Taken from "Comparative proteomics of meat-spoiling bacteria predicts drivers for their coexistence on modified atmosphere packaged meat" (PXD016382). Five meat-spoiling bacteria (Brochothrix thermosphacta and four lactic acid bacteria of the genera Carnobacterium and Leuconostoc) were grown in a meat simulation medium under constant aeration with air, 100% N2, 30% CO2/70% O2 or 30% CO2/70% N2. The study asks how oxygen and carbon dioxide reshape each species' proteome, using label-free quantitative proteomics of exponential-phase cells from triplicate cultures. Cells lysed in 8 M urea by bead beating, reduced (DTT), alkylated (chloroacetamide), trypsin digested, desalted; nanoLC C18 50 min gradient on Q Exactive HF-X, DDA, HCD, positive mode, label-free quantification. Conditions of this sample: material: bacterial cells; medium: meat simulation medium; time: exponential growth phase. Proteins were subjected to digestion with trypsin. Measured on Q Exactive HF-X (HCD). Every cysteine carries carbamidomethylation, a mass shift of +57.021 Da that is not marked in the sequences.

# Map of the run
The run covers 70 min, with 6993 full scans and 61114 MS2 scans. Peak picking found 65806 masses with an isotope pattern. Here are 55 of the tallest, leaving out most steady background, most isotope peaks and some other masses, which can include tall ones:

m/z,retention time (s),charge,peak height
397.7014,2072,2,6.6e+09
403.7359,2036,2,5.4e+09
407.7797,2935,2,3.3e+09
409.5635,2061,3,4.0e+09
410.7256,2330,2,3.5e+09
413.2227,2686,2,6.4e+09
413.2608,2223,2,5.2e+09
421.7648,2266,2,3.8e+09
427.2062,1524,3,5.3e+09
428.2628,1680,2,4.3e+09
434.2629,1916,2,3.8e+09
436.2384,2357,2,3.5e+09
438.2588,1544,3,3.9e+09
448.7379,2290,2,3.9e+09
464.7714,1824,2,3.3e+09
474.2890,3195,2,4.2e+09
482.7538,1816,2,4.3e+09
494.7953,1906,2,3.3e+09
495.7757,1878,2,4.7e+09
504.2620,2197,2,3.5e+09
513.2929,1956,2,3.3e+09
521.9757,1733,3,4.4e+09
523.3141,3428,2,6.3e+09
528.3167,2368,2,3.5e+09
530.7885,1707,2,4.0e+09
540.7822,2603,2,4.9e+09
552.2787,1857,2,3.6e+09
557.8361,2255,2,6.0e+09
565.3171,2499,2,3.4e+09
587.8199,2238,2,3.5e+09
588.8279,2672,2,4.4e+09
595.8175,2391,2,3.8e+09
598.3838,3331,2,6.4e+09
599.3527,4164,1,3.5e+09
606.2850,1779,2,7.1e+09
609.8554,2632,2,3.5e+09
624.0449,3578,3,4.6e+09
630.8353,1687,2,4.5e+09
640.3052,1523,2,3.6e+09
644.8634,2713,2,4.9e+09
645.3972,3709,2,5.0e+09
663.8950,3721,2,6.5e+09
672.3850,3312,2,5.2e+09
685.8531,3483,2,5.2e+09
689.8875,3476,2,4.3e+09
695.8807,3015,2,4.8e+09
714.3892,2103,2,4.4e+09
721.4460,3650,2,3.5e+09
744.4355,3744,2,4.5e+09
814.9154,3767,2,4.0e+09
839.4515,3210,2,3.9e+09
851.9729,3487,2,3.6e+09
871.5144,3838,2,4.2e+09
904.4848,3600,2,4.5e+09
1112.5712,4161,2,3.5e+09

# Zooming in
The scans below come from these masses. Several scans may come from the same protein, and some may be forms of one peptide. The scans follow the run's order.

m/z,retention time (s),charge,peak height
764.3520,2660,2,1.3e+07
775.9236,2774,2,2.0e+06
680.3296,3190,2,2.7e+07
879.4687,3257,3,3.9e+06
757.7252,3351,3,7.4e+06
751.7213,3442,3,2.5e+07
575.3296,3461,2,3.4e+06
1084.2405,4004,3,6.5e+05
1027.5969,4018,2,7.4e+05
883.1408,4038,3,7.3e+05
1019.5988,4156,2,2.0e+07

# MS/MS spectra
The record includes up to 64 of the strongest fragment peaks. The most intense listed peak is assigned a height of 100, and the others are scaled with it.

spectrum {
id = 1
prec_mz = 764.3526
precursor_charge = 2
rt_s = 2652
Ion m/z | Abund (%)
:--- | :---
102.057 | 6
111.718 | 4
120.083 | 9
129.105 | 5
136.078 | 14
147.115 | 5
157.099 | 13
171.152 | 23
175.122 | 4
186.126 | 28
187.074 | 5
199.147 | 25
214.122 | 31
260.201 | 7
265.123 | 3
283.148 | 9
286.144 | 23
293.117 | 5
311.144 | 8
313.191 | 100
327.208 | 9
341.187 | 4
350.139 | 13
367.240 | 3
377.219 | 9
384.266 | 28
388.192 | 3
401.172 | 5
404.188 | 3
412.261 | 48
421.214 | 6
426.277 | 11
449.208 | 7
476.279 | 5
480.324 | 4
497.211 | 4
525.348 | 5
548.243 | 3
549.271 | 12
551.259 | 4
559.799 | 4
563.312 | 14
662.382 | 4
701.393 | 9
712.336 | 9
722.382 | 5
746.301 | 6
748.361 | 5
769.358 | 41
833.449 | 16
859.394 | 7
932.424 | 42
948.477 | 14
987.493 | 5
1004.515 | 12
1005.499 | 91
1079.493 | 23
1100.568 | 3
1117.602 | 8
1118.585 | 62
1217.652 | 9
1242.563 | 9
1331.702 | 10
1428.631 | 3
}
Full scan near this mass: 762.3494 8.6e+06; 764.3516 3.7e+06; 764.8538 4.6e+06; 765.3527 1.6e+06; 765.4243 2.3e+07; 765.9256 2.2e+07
Ion assignments:
y1 +R: 175.122
y3 +TT: 377.219
y5 +GD: 549.271
y6 +Y: 712.336
y7 +G: 769.358
y8 +Y: 932.424
y9 +F: 1079.493
y10 +Y: 1242.563
y12 +GE: 1428.631
b2 +VG: 157.099
b3 +E: 286.144
b4 +Y: 449.208
a2: 129.105
a4: 421.214
internal-GEY: 350.139
internal-GEYF: 497.211
imm(E): 102.057
imm(F): 120.083
imm(Y): 136.078
Match: VGEYFYGYGDTTR
Estimated confidence: 99%
Likely interfering peptide: VVNVIGNGNVSTDIK/2 at m/z 764.93, with y1 147.115, b2 199.147, y2 260.201, b3 313.191, b4 412.261, y4 476.279, b5 525.348, y5 563.312, y6 662.382, y8 833.449, y10 1004.515, y11 1117.602

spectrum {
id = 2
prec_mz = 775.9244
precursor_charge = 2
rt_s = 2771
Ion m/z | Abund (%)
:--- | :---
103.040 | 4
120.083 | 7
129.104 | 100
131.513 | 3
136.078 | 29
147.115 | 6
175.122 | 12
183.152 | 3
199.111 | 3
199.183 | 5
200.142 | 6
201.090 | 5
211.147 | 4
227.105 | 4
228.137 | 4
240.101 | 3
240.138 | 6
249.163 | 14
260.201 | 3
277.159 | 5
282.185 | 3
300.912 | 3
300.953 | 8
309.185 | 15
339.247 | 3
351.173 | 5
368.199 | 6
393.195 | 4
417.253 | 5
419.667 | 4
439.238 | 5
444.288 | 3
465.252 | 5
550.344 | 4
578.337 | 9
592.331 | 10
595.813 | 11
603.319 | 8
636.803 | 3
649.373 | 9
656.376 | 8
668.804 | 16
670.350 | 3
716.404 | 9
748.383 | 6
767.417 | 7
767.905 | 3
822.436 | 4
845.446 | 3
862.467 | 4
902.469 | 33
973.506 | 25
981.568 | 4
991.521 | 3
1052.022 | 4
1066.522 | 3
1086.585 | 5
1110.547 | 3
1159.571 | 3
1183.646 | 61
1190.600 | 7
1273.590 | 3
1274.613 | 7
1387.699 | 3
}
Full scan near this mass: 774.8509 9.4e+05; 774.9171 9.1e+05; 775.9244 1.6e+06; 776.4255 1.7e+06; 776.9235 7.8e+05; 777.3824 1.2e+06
Ion assignments:
y1 +R: 175.122
y3 +IE: 417.253
y5 +GE: 603.319
y6 +L: 716.404
y7 +E: 845.446
y8 +G: 902.469
y9 +A: 973.506
y10 +L: 1086.585
y11 +P: 1183.646
y11++: 592.331
y12++ +K: 656.376
b2 +(-17.03)-QQ: 240.101
b3 +K: 368.199
b4 +P: 465.252
b5 +L: 578.337
b6 +A: 649.373
b3-NH3: 351.173
a5: 550.344
precursor-NH3++: 767.417
internal-PLA: 282.185
Match: (-17.03)-QQKPLAGELGEIER
Estimated confidence: 99%

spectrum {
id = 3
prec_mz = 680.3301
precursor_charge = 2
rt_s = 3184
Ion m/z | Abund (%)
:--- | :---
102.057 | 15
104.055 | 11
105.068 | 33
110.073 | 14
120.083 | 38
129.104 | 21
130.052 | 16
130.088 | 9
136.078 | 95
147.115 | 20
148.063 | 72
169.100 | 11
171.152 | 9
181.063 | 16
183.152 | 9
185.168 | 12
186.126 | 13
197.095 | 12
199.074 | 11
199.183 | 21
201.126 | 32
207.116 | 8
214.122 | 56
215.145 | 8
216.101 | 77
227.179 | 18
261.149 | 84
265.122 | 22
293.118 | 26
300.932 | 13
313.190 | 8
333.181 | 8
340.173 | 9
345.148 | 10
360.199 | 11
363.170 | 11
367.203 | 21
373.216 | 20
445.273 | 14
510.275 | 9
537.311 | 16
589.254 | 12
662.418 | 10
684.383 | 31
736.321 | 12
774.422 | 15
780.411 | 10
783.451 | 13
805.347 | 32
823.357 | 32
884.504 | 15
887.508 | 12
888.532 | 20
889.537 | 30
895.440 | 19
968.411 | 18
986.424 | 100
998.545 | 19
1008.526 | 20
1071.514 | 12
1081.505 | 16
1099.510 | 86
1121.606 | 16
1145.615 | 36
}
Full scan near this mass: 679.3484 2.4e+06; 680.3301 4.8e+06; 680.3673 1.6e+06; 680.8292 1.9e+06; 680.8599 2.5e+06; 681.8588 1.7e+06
Ion assignments:
y1 +E: 148.063
y2 +I: 261.149
b5: 589.254
b6 +F: 736.321
b7 +S: 823.357
b8 +Y: 986.424
b9 +L: 1099.510
y1-H2O: 130.052
b7-H2O: 805.347
b8-H2O: 968.411
b9-H2O: 1081.505
a9: 1071.514
internal-LI-CO: 199.183
internal-LI: 227.179
imm(E): 102.057
imm(F): 120.083
imm(Y): 136.078
Match: KDETDFSYLIE
Estimated confidence: 99%
Likely interfering peptide: SQFNTVFGIGYK/2 at m/z 680.86, with y1 147.115, b2 216.101, b3 363.170, y3 367.203, y5 537.311, y6 684.383, y7 783.451, y8 884.504, y9 998.545, y10 1145.615

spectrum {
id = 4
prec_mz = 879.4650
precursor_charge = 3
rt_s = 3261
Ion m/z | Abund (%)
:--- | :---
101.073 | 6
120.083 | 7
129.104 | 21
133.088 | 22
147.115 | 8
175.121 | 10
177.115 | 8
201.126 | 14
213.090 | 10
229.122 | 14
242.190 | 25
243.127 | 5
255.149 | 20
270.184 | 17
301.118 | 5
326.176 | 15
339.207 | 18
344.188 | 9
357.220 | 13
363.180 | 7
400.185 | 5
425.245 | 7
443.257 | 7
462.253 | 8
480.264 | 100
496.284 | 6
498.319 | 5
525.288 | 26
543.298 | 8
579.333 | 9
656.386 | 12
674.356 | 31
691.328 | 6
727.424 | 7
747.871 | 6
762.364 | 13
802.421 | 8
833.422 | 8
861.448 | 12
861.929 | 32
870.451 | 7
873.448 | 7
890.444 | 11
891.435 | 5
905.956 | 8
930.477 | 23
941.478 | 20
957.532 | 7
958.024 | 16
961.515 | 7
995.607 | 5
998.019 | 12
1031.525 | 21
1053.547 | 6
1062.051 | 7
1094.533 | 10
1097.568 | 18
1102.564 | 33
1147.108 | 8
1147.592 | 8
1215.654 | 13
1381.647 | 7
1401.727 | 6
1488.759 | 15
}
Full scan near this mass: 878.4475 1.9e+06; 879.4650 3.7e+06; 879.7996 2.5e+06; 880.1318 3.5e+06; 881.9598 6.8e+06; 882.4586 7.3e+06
Ion assignments:
y1 +K: 147.115
y17++: 905.956
y18++ +A: 941.478
y19++ +L: 998.019
y20++ +Q: 1062.051
y21++ +A: 1097.568
y22++ +V: 1147.108
b3 +ETI: 344.188
b4 +V: 443.257
y1-H2O: 129.104
y16-NH3++: 861.929
y20-NH3++: 1053.547
b2-H2O: 213.090
b3-H2O: 326.176
b4-H2O: 425.245
b5-H2O: 496.284
imm(Q): 101.073
imm(F): 120.083
Match: ETIVAQLAADTSTAEGDKQTFLAQK
Estimated confidence: 90%

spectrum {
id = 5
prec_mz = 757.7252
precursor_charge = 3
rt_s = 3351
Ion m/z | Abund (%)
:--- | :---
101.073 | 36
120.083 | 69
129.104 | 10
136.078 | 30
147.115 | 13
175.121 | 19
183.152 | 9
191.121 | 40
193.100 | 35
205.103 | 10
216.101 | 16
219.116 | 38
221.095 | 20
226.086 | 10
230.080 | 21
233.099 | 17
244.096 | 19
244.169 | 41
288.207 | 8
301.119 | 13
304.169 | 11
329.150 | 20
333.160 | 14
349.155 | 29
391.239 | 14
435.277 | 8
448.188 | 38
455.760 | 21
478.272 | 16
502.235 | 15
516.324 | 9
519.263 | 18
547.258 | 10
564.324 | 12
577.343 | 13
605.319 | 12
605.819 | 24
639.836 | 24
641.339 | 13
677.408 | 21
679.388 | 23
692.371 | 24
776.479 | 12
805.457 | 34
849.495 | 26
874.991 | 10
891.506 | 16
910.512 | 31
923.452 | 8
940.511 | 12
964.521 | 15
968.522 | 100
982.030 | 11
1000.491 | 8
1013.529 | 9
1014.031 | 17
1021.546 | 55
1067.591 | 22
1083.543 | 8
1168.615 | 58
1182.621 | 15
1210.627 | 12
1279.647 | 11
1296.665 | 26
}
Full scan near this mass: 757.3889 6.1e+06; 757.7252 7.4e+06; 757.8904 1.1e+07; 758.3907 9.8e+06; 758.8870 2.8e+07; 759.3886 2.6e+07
Ion assignments:
y1 +R: 175.121
y2 +I: 288.207
y3 +F: 435.277
y4 +E: 564.324
y5 +L: 677.408
y6 +V: 776.479
y7 +D: 891.506
y16++: 1013.529
b2 +NE: 244.096
b2-H2O: 226.086
a2: 216.101
imm(Q): 101.073
imm(F): 120.083
imm(Y): 136.078
y16++ isotope: 1014.031
Match: NEMM(+15.99)YRPVVNQDVLEFIR as its M+2 isotope
Estimated confidence: 55%
Other possibilities: NEM(+15.99)MYRPVVN(+0.98)QDVLEFIR as its M+1 isotope (15%); NEM(+15.99)MYRPVVNQDVLEFIR as its M+2 isotope (15%)

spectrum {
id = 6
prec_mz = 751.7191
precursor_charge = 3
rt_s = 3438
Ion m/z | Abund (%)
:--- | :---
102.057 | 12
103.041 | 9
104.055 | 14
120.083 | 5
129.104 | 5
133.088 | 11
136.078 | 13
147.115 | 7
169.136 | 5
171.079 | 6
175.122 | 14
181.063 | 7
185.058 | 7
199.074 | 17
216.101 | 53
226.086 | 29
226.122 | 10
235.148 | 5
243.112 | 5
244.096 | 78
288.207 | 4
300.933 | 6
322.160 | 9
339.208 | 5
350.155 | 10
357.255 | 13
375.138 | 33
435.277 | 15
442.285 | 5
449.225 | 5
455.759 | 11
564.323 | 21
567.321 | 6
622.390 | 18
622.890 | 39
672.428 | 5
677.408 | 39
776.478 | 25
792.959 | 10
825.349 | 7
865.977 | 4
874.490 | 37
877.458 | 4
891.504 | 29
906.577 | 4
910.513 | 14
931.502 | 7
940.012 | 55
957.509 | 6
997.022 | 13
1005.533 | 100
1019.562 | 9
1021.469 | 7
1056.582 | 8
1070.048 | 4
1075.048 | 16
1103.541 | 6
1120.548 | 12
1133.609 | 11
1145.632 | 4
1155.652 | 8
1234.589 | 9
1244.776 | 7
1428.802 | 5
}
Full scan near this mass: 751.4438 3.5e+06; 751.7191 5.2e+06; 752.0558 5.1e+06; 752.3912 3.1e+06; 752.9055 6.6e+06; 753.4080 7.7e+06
Ion assignments:
y1 +R: 175.122
y2 +I: 288.207
y3 +F: 435.277
y4 +E: 564.323
y5 +L: 677.408
y5++: 339.208
y6 +V: 776.478
y7 +D: 891.504
y8 +Q: 1019.562
y9 +N: 1133.609
y12 +PVV: 1428.802
y13++ +R: 792.959
y14++ +Y: 874.490
y15++ +M: 940.012
y16++ +M: 1005.533
y17++ +E: 1070.048
b2 +NE: 244.096
b3 +M: 375.138
b6 +MYR: 825.349
b8 +PV: 1021.469
b9 +V: 1120.548
b10 +N: 1234.589
y14-NH3++: 865.977
y15-NH3++: 931.502
y16-NH3++: 997.022
b2-H2O: 226.086
a2: 216.101
internal-NQ: 243.112
imm(E): 102.057
imm(M): 104.055
imm(F): 120.083
imm(Y): 136.078
Match: NEMMYRPVVNQDVLEFIR
Estimated confidence: 99%

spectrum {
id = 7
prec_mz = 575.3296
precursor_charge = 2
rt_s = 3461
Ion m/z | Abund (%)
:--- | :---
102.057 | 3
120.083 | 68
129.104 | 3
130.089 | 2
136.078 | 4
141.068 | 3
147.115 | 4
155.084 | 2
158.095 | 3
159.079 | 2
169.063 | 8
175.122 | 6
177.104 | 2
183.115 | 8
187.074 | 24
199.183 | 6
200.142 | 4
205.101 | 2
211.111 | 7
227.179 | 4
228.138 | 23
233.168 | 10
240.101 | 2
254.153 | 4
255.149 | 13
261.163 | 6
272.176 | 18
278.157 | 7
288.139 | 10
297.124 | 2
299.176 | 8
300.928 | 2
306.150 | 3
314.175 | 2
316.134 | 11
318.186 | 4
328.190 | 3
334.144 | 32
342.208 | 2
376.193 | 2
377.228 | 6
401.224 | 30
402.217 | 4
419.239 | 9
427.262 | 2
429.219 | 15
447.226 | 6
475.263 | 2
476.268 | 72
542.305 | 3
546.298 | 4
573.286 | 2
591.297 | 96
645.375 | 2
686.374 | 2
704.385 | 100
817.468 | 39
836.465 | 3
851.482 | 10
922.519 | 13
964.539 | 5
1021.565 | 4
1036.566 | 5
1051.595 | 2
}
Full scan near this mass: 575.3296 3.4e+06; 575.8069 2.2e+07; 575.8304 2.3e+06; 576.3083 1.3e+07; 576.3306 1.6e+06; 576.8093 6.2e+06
Ion assignments:
y1 +K: 147.115
y2 +M: 278.157
y3 +V: 377.228
y7: 851.482
y8 +A: 922.519
y9 +N: 1036.566
b2 +LN: 228.138
b3 +A: 299.176
y1-H2O: 129.104
y1-NH3: 130.089
b2-NH3: 211.111
b4-NH3: 429.219
b5-NH3: 542.305
a2: 200.142
internal-DVV: 314.175
internal-LDV: 328.190
internal-FLD: 376.193
internal-LDVV: 427.262
internal-FLDV: 475.263
imm(F): 120.083
Match: LNAFLDVVMK
Estimated confidence: 99%
Likely interfering peptide: EGFLLDGFPR/2 at m/z 575.80, with y1 175.122, b2 187.074, y2 272.176, b3 334.144, y4 476.268, y5 591.297, y6 704.385, y7 817.468, y8 964.539, y9 1021.565

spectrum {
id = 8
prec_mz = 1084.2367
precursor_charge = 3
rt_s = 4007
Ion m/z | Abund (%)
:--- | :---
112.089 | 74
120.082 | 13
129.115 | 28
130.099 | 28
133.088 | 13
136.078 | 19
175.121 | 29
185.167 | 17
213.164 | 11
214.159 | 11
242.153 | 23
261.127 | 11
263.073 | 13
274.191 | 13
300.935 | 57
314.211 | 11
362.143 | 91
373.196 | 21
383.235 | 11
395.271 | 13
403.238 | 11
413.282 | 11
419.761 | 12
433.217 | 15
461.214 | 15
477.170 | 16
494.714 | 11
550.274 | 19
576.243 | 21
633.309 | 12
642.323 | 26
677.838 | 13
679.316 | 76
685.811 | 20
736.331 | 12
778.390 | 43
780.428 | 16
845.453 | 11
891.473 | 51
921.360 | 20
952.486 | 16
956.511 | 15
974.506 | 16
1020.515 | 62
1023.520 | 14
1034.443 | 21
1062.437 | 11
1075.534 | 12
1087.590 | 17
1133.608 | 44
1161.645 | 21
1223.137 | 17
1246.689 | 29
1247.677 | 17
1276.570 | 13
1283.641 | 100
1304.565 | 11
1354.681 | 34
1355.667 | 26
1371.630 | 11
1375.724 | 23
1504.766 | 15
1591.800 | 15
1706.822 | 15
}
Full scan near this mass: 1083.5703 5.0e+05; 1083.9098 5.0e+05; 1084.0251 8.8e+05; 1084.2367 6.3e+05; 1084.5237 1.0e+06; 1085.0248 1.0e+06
Ion assignments:
y1 +R: 175.121
y6: 780.428
y8 +GD: 952.486
y9 +A: 1023.520
y11 +PY: 1283.641
y11++: 642.323
y12 +A: 1354.681
y12++: 677.838
b2 +LV: 213.164
b3 +T: 314.211
b4 +V: 413.282
y11-H2O++: 633.309
b4-H2O: 395.271
a2: 185.167
internal-PTLA: 383.235
imm(R-NH3): 112.089
imm(R): 129.115
imm(Y): 136.078
Match: LVTVLDDLIEEQTNPTLAPYAGDYEVTLR as its M+2 isotope
Estimated confidence: 45%
Other possibilities: LVTVLDDLIEEQTN(+0.98)PTLAPYAGDYEVTLR as its M+1 isotope (30%); LVTVLDDLIEEQ(+0.98)TNPTLAPYAGDYEVTLR as its M+1 isotope (10%)

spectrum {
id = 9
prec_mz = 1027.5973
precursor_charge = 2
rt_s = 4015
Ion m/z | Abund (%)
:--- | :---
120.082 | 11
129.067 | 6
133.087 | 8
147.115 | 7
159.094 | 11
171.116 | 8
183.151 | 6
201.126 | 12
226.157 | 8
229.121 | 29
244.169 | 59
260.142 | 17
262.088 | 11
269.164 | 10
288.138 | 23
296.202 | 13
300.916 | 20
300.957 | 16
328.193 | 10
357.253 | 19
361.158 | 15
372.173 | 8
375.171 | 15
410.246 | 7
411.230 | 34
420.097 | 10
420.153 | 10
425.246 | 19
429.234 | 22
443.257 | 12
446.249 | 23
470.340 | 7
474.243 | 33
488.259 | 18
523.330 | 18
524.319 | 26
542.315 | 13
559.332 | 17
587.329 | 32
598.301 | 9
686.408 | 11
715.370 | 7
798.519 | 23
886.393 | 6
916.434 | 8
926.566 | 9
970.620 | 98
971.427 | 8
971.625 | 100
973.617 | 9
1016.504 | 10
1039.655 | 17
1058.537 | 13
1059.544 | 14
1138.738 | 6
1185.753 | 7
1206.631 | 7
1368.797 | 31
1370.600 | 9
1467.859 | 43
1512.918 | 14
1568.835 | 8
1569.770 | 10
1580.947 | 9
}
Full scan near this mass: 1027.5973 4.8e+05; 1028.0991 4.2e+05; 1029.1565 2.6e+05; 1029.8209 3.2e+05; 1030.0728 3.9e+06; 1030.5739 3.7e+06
Ion assignments:
y1 +K: 147.115
y2 +P: 244.169
y3 +L: 357.253
y4 +L: 470.340
y8: 798.519
y10 +LQ: 1039.655
y11 +V: 1138.738
y13 +DD: 1368.797
y14 +V: 1467.859
y15 +I: 1580.947
b4: 361.158
b5 +L: 474.243
b6 +I: 587.329
y2-H2O: 226.157
b5-CH4SO: 410.246
b6-CH4SO: 523.330
a5: 446.249
a6: 559.332
internal-GGM(+15.99): 262.088
internal-IVD: 328.193
Match: VGGM(+15.99)LIVDDVLQGGTILLPK
Estimated confidence: 99%

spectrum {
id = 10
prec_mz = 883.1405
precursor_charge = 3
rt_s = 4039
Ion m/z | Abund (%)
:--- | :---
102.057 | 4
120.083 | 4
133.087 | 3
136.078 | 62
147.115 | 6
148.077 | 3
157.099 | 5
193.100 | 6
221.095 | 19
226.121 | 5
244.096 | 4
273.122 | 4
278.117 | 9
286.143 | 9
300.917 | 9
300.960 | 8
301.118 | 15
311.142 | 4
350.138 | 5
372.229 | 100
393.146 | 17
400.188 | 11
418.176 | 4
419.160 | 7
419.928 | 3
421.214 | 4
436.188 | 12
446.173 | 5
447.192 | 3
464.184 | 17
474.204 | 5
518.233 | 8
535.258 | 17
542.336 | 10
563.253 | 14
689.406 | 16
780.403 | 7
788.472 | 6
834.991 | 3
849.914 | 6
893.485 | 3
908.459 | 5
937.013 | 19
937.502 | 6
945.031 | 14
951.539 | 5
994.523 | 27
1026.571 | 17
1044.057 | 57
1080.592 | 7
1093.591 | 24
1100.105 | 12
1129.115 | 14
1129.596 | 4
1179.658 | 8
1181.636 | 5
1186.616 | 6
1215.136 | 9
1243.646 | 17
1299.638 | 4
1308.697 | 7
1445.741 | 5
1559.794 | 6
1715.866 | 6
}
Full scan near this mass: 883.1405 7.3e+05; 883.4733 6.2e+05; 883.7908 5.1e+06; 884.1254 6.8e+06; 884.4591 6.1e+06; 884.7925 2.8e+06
Ion assignments:
y1 +K: 147.115
y15++: 834.991
y17++ +GY: 945.031
y18++ +Y: 1026.571
y19++ +F: 1100.105
y20++ +Y: 1181.636
b2 +VG: 157.099
b3 +E: 286.143
imm(E): 102.057
imm(F): 120.083
imm(Y): 136.078
Match: VGEYFYGYGDTTRLPEVVVELLK
Estimated confidence: 90%
Likely interfering peptide: YGGDAVVDSLINHEVEYVFGIPGAK/3 at m/z 883.79, with b2 221.095, b3 278.117, y4 372.229, b4 393.146, b5 464.184, y6 542.336, b6 563.253, y7 689.406, y8 788.472, y9 951.539, y10 1080.592, y11 1179.658, y12 1308.697

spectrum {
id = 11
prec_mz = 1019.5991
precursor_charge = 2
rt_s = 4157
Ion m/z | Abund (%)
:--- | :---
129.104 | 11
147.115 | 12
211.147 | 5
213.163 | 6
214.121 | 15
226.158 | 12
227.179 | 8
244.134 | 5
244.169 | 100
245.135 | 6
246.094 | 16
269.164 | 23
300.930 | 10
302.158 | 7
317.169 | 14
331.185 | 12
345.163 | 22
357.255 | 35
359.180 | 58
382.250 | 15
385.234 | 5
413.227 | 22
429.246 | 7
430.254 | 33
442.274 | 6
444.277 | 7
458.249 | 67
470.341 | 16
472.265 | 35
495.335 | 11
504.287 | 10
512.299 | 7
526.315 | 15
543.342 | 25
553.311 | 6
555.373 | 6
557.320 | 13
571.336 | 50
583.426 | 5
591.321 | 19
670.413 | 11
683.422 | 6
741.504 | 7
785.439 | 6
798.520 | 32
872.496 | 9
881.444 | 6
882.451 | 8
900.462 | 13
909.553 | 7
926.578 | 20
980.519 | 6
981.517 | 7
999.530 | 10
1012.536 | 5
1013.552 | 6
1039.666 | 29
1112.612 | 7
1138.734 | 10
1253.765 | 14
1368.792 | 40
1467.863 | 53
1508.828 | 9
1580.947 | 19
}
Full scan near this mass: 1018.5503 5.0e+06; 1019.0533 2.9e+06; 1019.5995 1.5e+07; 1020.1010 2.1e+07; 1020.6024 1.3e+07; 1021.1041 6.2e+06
Relative to scan 9, this peptide measures about 16.00 Da lighter. The peaks in common include that scan's y3, y4, y8, y10, y11, y13, y14 and y15. Shifted by that mass: scan 9's b4 to 345.163, b5 to 458.249, b6 to 571.336.
Ion assignments:
y1 +K: 147.115
y2 +P: 244.169
y3 +L: 357.255
y4 +L: 470.341
y5 +I: 583.426
y7 +GT: 741.504
y8 +G: 798.520
y9 +Q: 926.578
y10 +L: 1039.666
y11 +V: 1138.734
y12 +D: 1253.765
y13 +D: 1368.792
y14 +V: 1467.863
y15 +I: 1580.947
b3 +VGG: 214.121
b4 +M: 345.163
b5 +L: 458.249
b6 +I: 571.336
b8 +VD: 785.439
b9 +D: 900.462
b10 +V: 999.530
b11 +L: 1112.612
y2-H2O: 226.158
y9-NH3: 909.553
b9-H2O: 882.451
b10-H2O: 981.517
a2: 129.104
a4: 317.169
a5: 430.254
a6: 543.342
internal-LP: 211.147
internal-IV: 213.163
internal-LI: 227.179
internal-ML: 245.135
internal-GGM: 246.094
internal-GML: 302.158
internal-GGML: 359.180
Match: VGGMLIVDDVLQGGTILLPK
Estimated confidence: 99%

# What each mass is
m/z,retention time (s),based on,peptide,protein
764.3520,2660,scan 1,VGEYFYGYGDTTR,cinA
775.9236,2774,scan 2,(-17.03)-QQKPLAGELGEIER,trmR
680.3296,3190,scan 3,KDETDFSYLIE,trmR
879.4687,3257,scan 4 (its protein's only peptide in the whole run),ETIVAQLAADTSTAEGDKQTFLAQK,Peptidoglycan DD-metalloendopeptidase family protein (A0A2R8A3V0) (rests on one peptide)
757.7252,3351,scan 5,NEMM(+15.99)YRPVVNQDVLEFIR as its M+2 isotope (modification uncertain),trmR
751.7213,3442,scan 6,NEMMYRPVVNQDVLEFIR,trmR
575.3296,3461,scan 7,LNAFLDVVMK,trmR
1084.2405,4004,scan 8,LVTVLDDLIEEQTNPTLAPYAGDYEVTLR as its M+2 isotope (uncertain),cinA
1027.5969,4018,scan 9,VGGM(+15.99)LIVDDVLQGGTILLPK,trmR
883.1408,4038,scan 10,VGEYFYGYGDTTRLPEVVVELLK,cinA
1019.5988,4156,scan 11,VGGMLIVDDVLQGGTILLPK,trmR

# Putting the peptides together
- Scans 1, 8 and 10: 3 peptides of Putative competence-damage inducible protein (cinA, A0A7Z8G3Z2). These scans cover residues 193-221 and 247-269 of its 420 residues.
- Scans 2, 3, 5, 6, 7, 9 and 11: 5 peptides of tRNA 5-hydroxyuridine methyltransferase (trmR, A0A2R7ZVR2). These scans cover residues 4-21, 23-36, 159-178, 192-201 and 222-232 of its 232 residues.